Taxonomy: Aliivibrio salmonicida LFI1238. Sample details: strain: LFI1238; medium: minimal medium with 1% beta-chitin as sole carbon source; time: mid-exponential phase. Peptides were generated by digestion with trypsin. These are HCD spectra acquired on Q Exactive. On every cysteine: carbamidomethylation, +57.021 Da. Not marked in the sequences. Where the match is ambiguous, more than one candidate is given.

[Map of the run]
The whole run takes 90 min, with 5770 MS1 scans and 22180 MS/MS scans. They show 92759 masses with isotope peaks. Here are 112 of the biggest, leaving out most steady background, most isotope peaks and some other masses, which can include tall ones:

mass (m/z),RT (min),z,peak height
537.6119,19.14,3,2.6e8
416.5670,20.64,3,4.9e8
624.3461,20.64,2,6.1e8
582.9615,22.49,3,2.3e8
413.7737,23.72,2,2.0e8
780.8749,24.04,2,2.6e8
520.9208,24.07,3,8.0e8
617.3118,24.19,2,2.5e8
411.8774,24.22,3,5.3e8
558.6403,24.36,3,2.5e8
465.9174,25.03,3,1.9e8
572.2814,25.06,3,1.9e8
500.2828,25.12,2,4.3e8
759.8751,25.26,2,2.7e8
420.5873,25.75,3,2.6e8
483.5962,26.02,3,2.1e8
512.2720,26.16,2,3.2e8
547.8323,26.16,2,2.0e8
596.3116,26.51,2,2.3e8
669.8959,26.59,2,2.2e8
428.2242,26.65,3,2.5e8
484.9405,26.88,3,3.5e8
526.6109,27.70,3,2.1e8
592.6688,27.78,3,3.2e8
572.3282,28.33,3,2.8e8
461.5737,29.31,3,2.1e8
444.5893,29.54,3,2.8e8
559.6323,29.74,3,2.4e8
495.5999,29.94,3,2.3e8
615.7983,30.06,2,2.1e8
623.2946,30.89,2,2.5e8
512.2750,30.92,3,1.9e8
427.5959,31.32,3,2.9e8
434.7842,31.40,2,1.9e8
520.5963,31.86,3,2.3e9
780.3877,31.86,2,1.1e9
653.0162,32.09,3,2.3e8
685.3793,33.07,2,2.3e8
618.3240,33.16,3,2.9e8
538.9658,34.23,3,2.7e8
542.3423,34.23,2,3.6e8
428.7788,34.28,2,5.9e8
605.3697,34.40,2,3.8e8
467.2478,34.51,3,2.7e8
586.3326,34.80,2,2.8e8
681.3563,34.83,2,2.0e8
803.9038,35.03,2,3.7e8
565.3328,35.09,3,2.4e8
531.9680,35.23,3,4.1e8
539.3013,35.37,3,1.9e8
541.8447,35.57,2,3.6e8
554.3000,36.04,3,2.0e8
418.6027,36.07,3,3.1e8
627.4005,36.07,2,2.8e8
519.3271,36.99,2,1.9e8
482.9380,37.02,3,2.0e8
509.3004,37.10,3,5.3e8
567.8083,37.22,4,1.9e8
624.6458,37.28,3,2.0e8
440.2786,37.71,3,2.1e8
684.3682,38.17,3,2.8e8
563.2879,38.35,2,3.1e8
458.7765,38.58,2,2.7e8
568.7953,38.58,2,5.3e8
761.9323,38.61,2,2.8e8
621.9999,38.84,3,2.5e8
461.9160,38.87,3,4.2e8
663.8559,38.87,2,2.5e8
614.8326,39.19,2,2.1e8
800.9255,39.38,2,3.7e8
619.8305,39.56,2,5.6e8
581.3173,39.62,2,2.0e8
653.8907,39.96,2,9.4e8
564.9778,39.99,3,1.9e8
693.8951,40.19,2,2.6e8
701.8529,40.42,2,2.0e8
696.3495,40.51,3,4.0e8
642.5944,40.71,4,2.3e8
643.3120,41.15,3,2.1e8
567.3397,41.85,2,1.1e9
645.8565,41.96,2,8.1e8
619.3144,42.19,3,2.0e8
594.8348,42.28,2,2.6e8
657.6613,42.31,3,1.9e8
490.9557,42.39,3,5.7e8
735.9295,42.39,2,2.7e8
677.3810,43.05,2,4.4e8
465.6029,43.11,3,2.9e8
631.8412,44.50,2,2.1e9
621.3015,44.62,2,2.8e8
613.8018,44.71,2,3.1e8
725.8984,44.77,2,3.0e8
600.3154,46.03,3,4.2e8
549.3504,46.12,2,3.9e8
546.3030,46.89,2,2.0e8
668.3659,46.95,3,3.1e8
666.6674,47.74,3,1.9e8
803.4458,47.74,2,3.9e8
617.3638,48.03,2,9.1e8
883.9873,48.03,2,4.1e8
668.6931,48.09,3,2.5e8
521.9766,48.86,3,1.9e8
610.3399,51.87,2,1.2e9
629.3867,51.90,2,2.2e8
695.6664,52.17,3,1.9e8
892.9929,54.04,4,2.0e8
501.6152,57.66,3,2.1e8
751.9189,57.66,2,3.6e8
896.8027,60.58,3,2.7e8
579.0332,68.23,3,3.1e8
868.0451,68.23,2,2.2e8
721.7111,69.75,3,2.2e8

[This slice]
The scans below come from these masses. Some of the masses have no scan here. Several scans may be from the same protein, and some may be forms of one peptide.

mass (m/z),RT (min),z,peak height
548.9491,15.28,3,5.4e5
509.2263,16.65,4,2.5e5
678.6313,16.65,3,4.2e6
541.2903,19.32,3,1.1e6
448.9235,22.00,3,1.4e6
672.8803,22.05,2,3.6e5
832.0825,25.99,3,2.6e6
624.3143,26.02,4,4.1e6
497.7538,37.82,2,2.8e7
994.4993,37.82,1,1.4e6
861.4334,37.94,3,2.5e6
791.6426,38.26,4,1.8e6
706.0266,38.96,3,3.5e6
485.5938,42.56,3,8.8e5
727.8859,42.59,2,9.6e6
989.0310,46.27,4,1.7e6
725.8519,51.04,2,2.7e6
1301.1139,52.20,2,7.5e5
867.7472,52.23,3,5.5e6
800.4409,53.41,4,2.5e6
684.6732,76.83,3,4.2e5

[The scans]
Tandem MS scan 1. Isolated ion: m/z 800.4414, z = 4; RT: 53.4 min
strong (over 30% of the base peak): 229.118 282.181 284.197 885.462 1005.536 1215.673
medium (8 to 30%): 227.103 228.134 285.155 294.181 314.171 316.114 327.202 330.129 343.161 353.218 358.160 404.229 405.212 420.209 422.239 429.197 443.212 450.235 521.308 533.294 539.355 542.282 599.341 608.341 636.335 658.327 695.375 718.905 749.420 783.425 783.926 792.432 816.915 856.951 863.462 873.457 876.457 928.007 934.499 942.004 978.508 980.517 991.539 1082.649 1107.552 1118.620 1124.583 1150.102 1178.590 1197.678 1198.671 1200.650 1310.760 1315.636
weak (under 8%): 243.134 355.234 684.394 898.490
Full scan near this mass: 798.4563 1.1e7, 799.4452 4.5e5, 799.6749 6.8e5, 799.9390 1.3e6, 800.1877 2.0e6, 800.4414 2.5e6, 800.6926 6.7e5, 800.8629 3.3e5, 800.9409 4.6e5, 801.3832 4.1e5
Sequence: VLALAAIHHGVDLGSEEGLVPLAANLDVQFK at M+2 (0.99)
Marked peaks: 294.181 [y_2], 422.239 [y_3], 521.308 [y_4], 636.335 [y_5], 749.420 [y_6], 863.462 [y_7], 934.499 [y_8], 1005.536 [y_9], 1118.620 [y_10], 1215.673 [y_11], 608.341 [y_11(2+)], 284.197 [b_3], 539.355 [b_6], 1082.649 [b_11], 1197.678 [b_12], 599.341 [b_12(2+)], 1310.760 [b_13], 684.394 [b_14(2+)], 792.432 [b_16(2+)], 856.951 [b_17(2+)], 885.462 [b_18(2+)], 942.004 [b_19(2+)], 991.539 [b_20(2+)], 404.229 [y_3-H2O], 405.212 [y_3-NH3], 718.905 [b_15-H2O(2+)], 783.425 [b_16-H2O(2+)], 876.457 [b_18-H2O(2+)], 228.134 [int. NL], 229.118 [int. DL], 282.181 [int. PLA], 316.114 [int. EEG], 327.202 [int. ALAA], 343.161 [int. NLD], 353.218 [int. PLAA], 429.197 [int. EEGL], 783.926 [b_16-H2O(2+) M+1]

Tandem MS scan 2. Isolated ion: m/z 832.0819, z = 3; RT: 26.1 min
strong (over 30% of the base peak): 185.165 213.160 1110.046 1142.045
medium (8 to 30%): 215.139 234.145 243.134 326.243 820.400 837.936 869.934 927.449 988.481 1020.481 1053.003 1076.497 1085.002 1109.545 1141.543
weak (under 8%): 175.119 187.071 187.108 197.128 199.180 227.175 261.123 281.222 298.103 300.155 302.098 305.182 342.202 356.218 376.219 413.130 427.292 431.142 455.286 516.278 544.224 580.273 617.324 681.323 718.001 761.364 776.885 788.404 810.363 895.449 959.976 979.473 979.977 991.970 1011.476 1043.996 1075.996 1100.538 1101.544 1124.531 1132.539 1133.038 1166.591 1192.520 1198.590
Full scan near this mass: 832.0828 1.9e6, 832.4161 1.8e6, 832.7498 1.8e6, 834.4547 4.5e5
Sequence: VILEGEDVSSELRKEETGM(+15.99)AASK (0.99)
Marked peaks: 234.145 [y_2], 305.182 [y_3], 376.219 [y_4], 580.273 [y_6], 681.323 [y_7], 810.363 [y_8], 776.885 [y_14(2+)], 820.400 [y_15(2+)], 869.934 [y_16(2+)], 927.449 [y_17(2+)], 991.970 [y_18(2+)], 1020.481 [y_19(2+)], 1085.002 [y_20(2+)], 1141.543 [y_21(2+)], 761.364 [y_21(3+)], 213.160 [b_2], 326.243 [b_3], 455.286 [b_4], 516.278 [y_6-CH4SO], 617.324 [y_7-CH4SO], 788.404 [y_15-CH4SO(2+)], 837.936 [y_16-CH4SO(2+)], 895.449 [y_17-CH4SO(2+)], 959.976 [y_18-CH4SO(2+)], 988.481 [y_19-CH4SO(2+)], 1011.476 [y_19-H2O(2+)], 1053.003 [y_20-CH4SO(2+)], 1075.996 [y_20-H2O(2+)], 1076.497 [y_20-NH3(2+)], 1109.545 [y_21-CH4SO(2+)], 1132.539 [y_21-H2O(2+)], 1133.038 [y_21-NH3(2+)], 185.165 [a_2], 427.292 [a_4], 187.071 [int. EG], 187.108 [int. VS], 199.180 [int. IL-CO], 215.139 [int. LE-CO], 227.175 [int. IL], 243.134 [int. LE], 300.155 [int. LEG], 302.098 [int. GED], 356.218 [int. ILE], 431.142 [int. EGED], 1110.046 [y_21-CH4SO(2+) M+1], 1142.045 [y_21(2+) M+1]

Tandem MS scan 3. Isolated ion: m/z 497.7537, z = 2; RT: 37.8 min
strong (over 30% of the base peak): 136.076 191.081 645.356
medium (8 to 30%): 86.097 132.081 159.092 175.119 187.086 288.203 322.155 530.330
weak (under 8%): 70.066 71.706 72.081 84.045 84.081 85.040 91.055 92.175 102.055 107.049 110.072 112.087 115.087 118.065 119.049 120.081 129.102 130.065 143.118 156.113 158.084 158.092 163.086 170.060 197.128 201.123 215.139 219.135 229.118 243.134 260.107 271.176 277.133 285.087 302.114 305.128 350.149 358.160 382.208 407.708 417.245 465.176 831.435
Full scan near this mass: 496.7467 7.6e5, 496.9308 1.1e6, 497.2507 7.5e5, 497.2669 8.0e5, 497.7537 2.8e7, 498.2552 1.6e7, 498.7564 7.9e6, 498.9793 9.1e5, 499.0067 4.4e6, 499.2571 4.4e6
Sequence: YWDIELR (0.99)
Marked peaks: 175.119 [y_1], 288.203 [y_2], 417.245 [y_3], 530.330 [y_4], 645.356 [y_5], 831.435 [y_6], 350.149 [b_2], 465.176 [b_3], 158.092 [y_1-NH3], 271.176 [y_2-NH3], 407.708 [y_6-NH3(2+)], 322.155 [a_2], 201.123 [int. DI-CO], 215.139 [int. IE-CO], 229.118 [int. DI], 243.134 [int. IE], 302.114 [int. WD], 358.160 [int. DIE], 84.045 [immonium E-H2O], 86.097 [immonium L/I], 102.055 [immonium E], 112.087 [immonium R-NH3], 136.076 [immonium Y], 159.092 [immonium W]

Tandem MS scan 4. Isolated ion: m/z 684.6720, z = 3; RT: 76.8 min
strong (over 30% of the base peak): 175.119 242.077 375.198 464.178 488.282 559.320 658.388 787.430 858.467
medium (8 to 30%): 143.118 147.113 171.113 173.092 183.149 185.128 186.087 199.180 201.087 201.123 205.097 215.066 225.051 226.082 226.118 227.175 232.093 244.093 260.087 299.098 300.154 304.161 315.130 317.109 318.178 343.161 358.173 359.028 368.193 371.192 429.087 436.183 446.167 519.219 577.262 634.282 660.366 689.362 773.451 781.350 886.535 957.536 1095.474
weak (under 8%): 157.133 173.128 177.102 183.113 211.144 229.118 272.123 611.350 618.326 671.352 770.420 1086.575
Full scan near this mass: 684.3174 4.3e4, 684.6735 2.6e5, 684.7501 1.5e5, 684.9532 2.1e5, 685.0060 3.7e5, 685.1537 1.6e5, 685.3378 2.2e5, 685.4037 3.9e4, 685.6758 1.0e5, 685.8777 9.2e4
Sequence: no confident match

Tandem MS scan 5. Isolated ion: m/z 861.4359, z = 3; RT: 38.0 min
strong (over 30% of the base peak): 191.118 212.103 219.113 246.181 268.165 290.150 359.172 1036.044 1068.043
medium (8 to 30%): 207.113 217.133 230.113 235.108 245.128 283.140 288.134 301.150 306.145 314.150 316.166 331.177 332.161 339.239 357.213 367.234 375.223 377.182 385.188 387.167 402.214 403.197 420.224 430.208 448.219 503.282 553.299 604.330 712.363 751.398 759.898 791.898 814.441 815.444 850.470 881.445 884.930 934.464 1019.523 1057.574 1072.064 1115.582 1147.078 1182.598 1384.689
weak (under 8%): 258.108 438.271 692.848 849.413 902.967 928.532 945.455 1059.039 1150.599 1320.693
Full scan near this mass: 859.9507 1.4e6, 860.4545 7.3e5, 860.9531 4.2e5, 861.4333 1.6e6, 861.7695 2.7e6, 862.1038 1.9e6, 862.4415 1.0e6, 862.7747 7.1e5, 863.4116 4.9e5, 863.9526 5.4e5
Sequence: AFASAPGLVADGRDM(+15.99)GTVVFTGAEVK (0.99)
Marked peaks: 246.181 [y_2], 375.223 [y_3], 503.282 [y_5], 604.330 [y_6], 751.398 [y_7], 850.470 [y_8], 791.898 [y_15(2+)], 849.413 [y_16(2+)], 884.930 [y_17(2+)], 934.464 [y_18(2+)], 1019.523 [y_20(2+)], 1068.043 [y_21(2+)], 1147.078 [y_23(2+)], 1182.598 [y_24(2+)], 219.113 [b_2], 290.150 [b_3], 377.182 [b_4], 448.219 [b_5], 814.441 [b_9], 357.213 [y_3-H2O], 759.898 [y_15-CH4SO(2+)], 1036.044 [y_21-CH4SO(2+)], 1059.039 [y_21-H2O(2+)], 1150.599 [y_24-CH4SO(2+)], 359.172 [b_4-H2O], 430.208 [b_5-H2O], 191.118 [a_2], 420.224 [a_5], 212.103 [int. ASA-H2O], 230.113 [int. ASA], 258.108 [int. GAE], 268.165 [int. PGL], 288.134 [int. FAS-H2O], 306.145 [int. FAS], 367.234 [int. PGLV], 438.271 [int. PGLVA], 553.299 [int. PGLVAD]

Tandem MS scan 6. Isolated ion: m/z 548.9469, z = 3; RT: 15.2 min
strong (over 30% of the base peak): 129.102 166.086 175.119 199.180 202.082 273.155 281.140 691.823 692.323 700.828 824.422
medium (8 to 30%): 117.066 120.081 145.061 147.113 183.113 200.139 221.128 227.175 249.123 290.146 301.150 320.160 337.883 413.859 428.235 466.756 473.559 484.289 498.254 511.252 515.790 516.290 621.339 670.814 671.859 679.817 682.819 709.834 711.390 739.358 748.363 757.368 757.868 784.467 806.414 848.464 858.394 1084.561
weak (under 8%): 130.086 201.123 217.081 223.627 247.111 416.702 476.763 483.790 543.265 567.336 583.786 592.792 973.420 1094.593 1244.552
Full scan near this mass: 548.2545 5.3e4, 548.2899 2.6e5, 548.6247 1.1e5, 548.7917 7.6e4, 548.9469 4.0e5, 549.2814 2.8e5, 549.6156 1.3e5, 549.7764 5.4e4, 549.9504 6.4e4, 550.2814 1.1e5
Sequence: LLSEIQERDDRDR (0.99)
Marked peaks: 175.119 [y_1], 290.146 [y_2], 223.627 [y_3(2+)], 281.140 [y_4(2+)], 416.702 [y_6(2+)], 709.834 [y_11(2+)], 473.559 [y_11(3+)], 511.252 [y_12(3+)], 227.175 [b_2], 1084.561 [b_9], 428.235 [y_3-H2O], 543.265 [y_4-H2O], 592.792 [y_9-H2O(2+)], 700.828 [y_11-H2O(2+)], 757.368 [y_12-H2O(2+)], 757.868 [y_12-NH3(2+)], 476.763 [b_8-NH3(2+)], 199.180 [a_2]
Probably mixed in: SGGVTFAAKPQDHSLK [z=3] - 145.061 [b_2], 147.113 [y_1], 202.082 [b_3], 301.150 [b_4], 484.289 [y_4], 824.422 [y_7], 1094.593 [y_10]

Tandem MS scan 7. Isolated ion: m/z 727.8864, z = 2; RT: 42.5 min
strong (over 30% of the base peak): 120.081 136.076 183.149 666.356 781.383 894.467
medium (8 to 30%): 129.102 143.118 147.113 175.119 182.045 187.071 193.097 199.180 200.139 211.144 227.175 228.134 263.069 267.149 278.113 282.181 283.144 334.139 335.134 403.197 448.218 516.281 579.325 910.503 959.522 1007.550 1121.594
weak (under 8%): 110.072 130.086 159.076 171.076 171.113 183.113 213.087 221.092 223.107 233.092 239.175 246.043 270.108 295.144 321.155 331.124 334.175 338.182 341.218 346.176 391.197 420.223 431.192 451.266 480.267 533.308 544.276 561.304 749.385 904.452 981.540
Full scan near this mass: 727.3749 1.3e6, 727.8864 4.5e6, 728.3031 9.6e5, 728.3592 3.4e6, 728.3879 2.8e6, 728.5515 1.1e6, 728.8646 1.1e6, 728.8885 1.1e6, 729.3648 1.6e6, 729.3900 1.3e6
Sequence: LGYNLLDSGAIYR (0.99)
Marked peaks: 175.119 [y_1], 338.182 [y_2], 451.266 [y_3], 579.325 [y_5], 666.356 [y_6], 781.383 [y_7], 391.197 [y_7(2+)], 894.467 [y_8], 1007.550 [y_9], 1121.594 [y_10], 171.113 [b_2], 334.175 [b_3], 448.218 [b_4], 561.304 [b_5], 321.155 [y_2-NH3], 431.192 [b_4-NH3], 544.276 [b_5-NH3], 143.118 [a_2], 420.223 [a_4], 533.308 [a_5], 193.097 [int. GY-CO], 199.180 [int. LL-CO], 200.139 [int. NL-CO], 221.092 [int. GY], 227.175 [int. LL], 228.134 [int. NL], 278.113 [int. YN], 331.124 [int. DSGA], 335.134 [int. GYN], 341.218 [int. NLL], 136.076 [immonium Y]

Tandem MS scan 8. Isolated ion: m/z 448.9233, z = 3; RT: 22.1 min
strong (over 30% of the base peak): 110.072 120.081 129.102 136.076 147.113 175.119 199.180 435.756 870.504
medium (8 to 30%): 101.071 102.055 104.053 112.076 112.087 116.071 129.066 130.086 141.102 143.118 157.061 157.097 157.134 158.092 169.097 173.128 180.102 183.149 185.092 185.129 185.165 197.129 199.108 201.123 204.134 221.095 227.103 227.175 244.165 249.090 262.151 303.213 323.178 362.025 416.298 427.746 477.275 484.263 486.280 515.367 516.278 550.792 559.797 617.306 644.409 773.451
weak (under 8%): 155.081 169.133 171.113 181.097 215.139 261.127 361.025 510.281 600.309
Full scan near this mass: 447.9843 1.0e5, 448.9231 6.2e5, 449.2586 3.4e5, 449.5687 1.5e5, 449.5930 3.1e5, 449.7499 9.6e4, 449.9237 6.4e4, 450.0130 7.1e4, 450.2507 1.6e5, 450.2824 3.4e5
Sequence: LIM(+15.99)TPEEVIKR (0.99)
Marked peaks: 175.119 [y_1], 303.213 [y_2], 416.298 [y_3], 515.367 [y_4], 644.409 [y_5], 773.451 [y_6], 870.504 [y_7], 435.756 [y_7(2+)], 486.280 [y_8(2+)], 559.797 [y_9(2+)], 227.175 [b_2], 158.092 [y_1-NH3], 477.275 [y_8-H2O(2+)], 550.792 [y_9-H2O(2+)], 199.180 [a_2], 102.055 [immonium E], 104.053 [immonium M], 112.087 [immonium R-NH3]

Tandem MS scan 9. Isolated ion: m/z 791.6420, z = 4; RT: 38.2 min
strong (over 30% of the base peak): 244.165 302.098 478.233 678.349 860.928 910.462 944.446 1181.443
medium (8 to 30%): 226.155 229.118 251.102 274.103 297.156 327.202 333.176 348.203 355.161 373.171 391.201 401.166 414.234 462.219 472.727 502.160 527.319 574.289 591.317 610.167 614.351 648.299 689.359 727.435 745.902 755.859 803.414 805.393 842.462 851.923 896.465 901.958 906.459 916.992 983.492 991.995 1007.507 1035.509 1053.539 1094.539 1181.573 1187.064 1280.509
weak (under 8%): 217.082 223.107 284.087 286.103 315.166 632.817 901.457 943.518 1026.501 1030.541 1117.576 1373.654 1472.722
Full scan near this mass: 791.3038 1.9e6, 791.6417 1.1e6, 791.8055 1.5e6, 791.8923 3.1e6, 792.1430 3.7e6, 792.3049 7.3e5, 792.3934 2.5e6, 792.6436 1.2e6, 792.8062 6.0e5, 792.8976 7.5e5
Sequence: PLHSKDTVRDDLLDDVYSSTDLSLSM(+15.99)PK (0.99)
Marked peaks: 244.165 [y_2], 391.201 [y_3], 478.233 [y_4], 591.317 [y_5], 906.459 [y_8], 1007.507 [y_9], 1094.539 [y_10], 1181.573 [y_11], 348.203 [b_3], 632.817 [b_11(2+)], 689.359 [b_12(2+)], 745.902 [b_13(2+)], 803.414 [b_14(2+)], 860.928 [b_15(2+)], 574.289 [b_15(3+)], 910.462 [b_16(2+)], 991.995 [b_17(2+)], 1035.509 [b_18(2+)], 1187.064 [b_21(2+)], 226.155 [y_2-H2O], 327.202 [y_3-CH4SO], 414.234 [y_4-CH4SO], 527.319 [y_5-CH4SO], 614.351 [y_6-CH4SO], 727.435 [y_7-CH4SO], 842.462 [y_8-CH4SO], 1030.541 [y_10-CH4SO], 1117.576 [y_11-CH4SO], 851.923 [b_15-H2O(2+)], 901.457 [b_16-H2O(2+)], 1026.501 [b_18-H2O(2+)], 217.082 [int. DT], 223.107 [int. YS-CO], 229.118 [int. DL], 251.102 [int. YS], 901.958 [b_16-H2O(2+) M+1]

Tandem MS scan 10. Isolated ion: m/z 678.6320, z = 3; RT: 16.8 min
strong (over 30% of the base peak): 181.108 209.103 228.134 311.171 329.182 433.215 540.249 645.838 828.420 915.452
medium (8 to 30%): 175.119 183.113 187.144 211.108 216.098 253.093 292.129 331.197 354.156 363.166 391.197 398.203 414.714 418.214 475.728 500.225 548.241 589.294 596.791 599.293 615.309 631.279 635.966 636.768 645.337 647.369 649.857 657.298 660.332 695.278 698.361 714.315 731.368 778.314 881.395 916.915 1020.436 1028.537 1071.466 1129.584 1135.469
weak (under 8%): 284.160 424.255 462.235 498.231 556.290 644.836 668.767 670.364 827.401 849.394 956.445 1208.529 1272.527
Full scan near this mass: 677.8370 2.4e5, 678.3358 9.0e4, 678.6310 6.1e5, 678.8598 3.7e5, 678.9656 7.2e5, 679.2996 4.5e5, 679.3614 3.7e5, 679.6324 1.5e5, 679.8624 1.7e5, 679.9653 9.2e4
Sequence: HAYQVVHDELM(+15.99)M(+15.99)DGNSR (0.99)
Marked peaks: 175.119 [y_1], 433.215 [y_4], 548.241 [y_5], 695.278 [y_6], 668.767 [y_11(2+)], 209.103 [b_2], 500.225 [b_4], 599.293 [b_5], 698.361 [b_6], 418.214 [b_7(2+)], 475.728 [b_8(2+)], 540.249 [b_9(2+)], 596.791 [b_10(2+)], 631.279 [y_6-CH4SO], 778.314 [y_7-CH4SO], 1020.436 [y_9-CH4SO], 1135.469 [y_10-CH4SO], 1272.527 [y_11-CH4SO], 636.768 [y_11-CH4SO(2+)], 354.156 [b_3-H2O], 181.108 [a_2], 670.364 [a_6], 657.298 [precursor-CH4SO(3+)], 363.166 [int. AYQ], 391.197 [int. YQV], 462.235 [int. AYQV]

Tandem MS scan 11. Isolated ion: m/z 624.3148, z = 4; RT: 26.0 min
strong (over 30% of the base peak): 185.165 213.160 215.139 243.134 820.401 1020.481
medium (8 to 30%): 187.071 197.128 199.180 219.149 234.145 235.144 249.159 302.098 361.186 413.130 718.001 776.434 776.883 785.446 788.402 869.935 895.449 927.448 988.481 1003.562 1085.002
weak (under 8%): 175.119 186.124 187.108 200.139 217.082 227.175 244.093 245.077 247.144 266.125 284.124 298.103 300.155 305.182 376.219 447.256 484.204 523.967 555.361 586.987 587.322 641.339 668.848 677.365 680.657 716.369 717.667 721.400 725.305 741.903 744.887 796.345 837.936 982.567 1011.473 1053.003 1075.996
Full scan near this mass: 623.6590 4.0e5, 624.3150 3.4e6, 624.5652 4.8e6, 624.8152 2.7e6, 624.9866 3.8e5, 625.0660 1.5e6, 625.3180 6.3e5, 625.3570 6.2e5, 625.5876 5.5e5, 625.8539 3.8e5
Same neutral mass as scan 2, in a different charge state and at about the same time. Recurring here: that scan's y_3, y_4, y_14(2+), y_15(2+), y_16(2+), y_17(2+), y_19(2+) and y_20(2+).
Sequence: VILEGEDVSSELRKEETGM(+15.99)AASK (0.99)
Marked peaks: 234.145 [y_2], 305.182 [y_3], 376.219 [y_4], 668.848 [y_12(2+)], 776.883 [y_14(2+)], 820.401 [y_15(2+)], 869.935 [y_16(2+)], 927.448 [y_17(2+)], 1020.481 [y_19(2+)], 680.657 [y_19(3+)], 1085.002 [y_20(2+)], 213.160 [b_2], 744.887 [y_14-CH4SO(2+)], 788.402 [y_15-CH4SO(2+)], 837.936 [y_16-CH4SO(2+)], 895.449 [y_17-CH4SO(2+)], 988.481 [y_19-CH4SO(2+)], 1011.473 [y_19-H2O(2+)], 1053.003 [y_20-CH4SO(2+)], 1075.996 [y_20-H2O(2+)], 185.165 [a_2], 300.155 [int. LEG], 302.098 [int. GED]

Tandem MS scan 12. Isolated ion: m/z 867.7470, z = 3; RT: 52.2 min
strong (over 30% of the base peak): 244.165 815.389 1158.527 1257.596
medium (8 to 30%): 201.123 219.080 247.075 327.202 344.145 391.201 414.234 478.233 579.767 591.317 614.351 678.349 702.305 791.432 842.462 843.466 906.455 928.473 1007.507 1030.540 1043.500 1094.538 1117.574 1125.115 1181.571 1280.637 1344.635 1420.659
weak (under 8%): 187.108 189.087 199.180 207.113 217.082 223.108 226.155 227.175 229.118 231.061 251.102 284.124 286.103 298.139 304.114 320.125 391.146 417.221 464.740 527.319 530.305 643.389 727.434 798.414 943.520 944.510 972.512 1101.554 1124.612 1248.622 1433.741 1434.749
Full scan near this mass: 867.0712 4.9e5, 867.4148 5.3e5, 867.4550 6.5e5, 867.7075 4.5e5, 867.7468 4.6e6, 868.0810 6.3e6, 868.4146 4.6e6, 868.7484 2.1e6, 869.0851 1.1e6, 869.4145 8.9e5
Compared with scan 9, this peptide measures about 562.32 Da lighter. Recurring here: scan 9's y_2, y_3, y_4, y_5, y_8, y_9, y_10 and y_11. Moved by the same mass, divided by the ion's charge: that scan's b_13(2+) to 464.740 (b_8(2+) here), b_15(2+) to 579.767 (b_10(2+) here).
Sequence: DTVRDDLLDDVYSSTDLSLSM(+15.99)PK (0.99)
Marked peaks: 244.165 [y_2], 391.201 [y_3], 478.233 [y_4], 591.317 [y_5], 678.349 [y_6], 791.432 [y_7], 906.455 [y_8], 1007.507 [y_9], 1094.538 [y_10], 1181.571 [y_11], 1344.635 [y_12], 217.082 [b_2], 702.305 [b_6], 815.389 [b_7], 928.473 [b_8], 464.740 [b_8(2+)], 1043.500 [b_9], 1158.527 [b_10], 579.767 [b_10(2+)], 1257.596 [b_11], 1420.659 [b_12], 226.155 [y_2-H2O], 327.202 [y_3-CH4SO], 414.234 [y_4-CH4SO], 527.319 [y_5-CH4SO], 614.351 [y_6-CH4SO], 727.434 [y_7-CH4SO], 842.462 [y_8-CH4SO], 1030.540 [y_10-CH4SO], 1117.574 [y_11-CH4SO], 1280.637 [y_12-CH4SO], 298.139 [b_3-H2O], 189.087 [a_2], 199.180 [int. LL-CO], 201.123 [int. TV], 223.108 [int. YS-CO], 227.175 [int. LL], 229.118 [int. DL], 231.061 [int. DD], 251.102 [int. YS], 286.103 [int. STD-H2O], 304.114 [int. STD], 344.145 [int. DDL], 391.146 [int. SSTD], 843.466 [y_8-CH4SO M+1]

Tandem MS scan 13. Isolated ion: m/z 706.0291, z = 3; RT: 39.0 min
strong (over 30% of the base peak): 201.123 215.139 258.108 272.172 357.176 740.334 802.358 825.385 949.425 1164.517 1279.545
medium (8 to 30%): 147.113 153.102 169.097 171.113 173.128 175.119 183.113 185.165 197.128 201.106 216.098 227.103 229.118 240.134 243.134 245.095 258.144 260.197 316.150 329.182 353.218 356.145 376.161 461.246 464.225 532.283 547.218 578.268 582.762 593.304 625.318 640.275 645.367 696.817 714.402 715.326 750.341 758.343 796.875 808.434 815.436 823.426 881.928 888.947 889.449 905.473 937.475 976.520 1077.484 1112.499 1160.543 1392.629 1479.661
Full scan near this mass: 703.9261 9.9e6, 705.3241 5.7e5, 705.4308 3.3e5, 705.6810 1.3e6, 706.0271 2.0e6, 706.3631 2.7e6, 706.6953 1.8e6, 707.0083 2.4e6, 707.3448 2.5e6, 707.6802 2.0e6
Sequence: EIPMEGDRLIM(+15.99)TPEEVIK (0.85)
Marked peaks: 147.113 [y_1], 260.197 [y_2], 714.402 [y_6], 823.426 [y_14(2+)], 888.947 [y_15(2+)], 937.475 [y_16(2+)], 625.318 [y_16(3+)], 243.134 [b_2], 905.473 [y_16-CH4SO(2+)], 215.139 [a_2], 889.449 [y_15(2+) M+1]
Probably mixed in: DLGNM(+15.99)PPNVANPAYLASQAR [z=3] - 175.119 [y_1], 229.118 [b_2], 461.246 [y_4], 532.283 [y_5], 547.218 [b_5], 645.367 [y_6], 808.434 [y_7], 976.520 [y_9]

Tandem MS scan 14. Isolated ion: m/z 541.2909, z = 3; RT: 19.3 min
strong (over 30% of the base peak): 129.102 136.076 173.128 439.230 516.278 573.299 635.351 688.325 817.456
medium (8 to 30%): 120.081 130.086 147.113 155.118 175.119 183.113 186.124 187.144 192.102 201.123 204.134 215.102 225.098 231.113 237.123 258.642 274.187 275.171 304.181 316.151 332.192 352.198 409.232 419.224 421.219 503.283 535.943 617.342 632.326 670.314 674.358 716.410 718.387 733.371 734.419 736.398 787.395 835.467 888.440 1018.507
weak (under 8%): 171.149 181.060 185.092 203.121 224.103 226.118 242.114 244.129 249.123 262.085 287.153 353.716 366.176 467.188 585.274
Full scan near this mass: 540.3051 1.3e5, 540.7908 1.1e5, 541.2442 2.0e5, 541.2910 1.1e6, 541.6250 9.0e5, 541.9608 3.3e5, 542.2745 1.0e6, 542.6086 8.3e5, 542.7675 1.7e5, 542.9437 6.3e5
Sequence: TIHSPVVTVDGPSGAGK (0.99)
Marked peaks: 147.113 [y_1], 204.134 [y_2], 275.171 [y_3], 332.192 [y_4], 419.224 [y_5], 516.278 [y_6], 258.642 [y_6(2+)], 573.299 [y_7], 287.153 [y_7(2+)], 688.325 [y_8], 787.395 [y_9], 888.440 [y_10], 352.198 [b_3], 439.230 [b_4], 635.351 [b_6], 734.419 [b_7], 835.467 [b_8], 129.102 [y_1-H2O], 130.086 [y_1-NH3], 186.124 [y_2-H2O], 670.314 [y_8-H2O], 421.219 [b_4-H2O], 617.342 [b_6-H2O], 716.410 [b_7-H2O], 817.456 [b_8-H2O], 409.232 [b_8-H2O(2+)], 187.144 [a_2], 173.128 [int. VT-CO], 183.113 [int. VT-H2O], 185.092 [int. SP], 201.123 [int. VT], 215.102 [int. VD], 224.103 [int. GPS-H2O], 225.098 [int. HS], 242.114 [int. GPS], 316.151 [int. TVD]

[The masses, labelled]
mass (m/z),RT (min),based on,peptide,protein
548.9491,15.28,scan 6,LLSEIQERDDRDR,cmk
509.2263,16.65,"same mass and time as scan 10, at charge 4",HAYQVVHDELM(+15.99)M(+15.99)DGNSR,gadB
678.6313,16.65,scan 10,HAYQVVHDELM(+15.99)M(+15.99)DGNSR,gadB
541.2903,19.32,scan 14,TIHSPVVTVDGPSGAGK,cmk
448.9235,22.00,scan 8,LIM(+15.99)TPEEVIKR,gadB
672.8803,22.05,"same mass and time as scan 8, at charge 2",LIM(+15.99)TPEEVIKR,gadB
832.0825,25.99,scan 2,VILEGEDVSSELRKEETGM(+15.99)AASK,cmk
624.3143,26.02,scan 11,VILEGEDVSSELRKEETGM(+15.99)AASK,cmk
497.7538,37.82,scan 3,YWDIELR,gadB
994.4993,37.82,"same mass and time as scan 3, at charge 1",YWDIELR,gadB
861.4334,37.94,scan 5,AFASAPGLVADGRDM(+15.99)GTVVFTGAEVK,cmk
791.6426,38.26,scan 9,PLHSKDTVRDDLLDDVYSSTDLSLSM(+15.99)PK,gadB
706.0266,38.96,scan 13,EIPMEGDRLIM(+15.99)TPEEVIK,gadB
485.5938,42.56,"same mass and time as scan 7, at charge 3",LGYNLLDSGAIYR,cmk
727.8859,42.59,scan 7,LGYNLLDSGAIYR,cmk
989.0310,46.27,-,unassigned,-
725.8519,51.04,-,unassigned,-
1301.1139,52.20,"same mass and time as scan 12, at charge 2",DTVRDDLLDDVYSSTDLSLSM(+15.99)PK,gadB
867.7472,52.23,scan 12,DTVRDDLLDDVYSSTDLSLSM(+15.99)PK,gadB
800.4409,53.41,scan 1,VLALAAIHHGVDLGSEEGLVPLAANLDVQFK at M+2,cmk
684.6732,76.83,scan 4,unassigned,-

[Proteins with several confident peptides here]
- Scans 1, 2, 5, 6, 7, 11 and 14: 6 peptides of Cytidylate kinase (cmk, B6EIX9). These scans cover residues 2-18, 29-72, 80-102, 119-144 and 174-186 of its 224 residues.
- Scans 3, 8, 9, 10, 12 and 13: 6 peptides of Glutamate decarboxylase (gadB, B6EJL8). These scans cover residues 2-29, 41-57 and 170-195 of its 464 residues.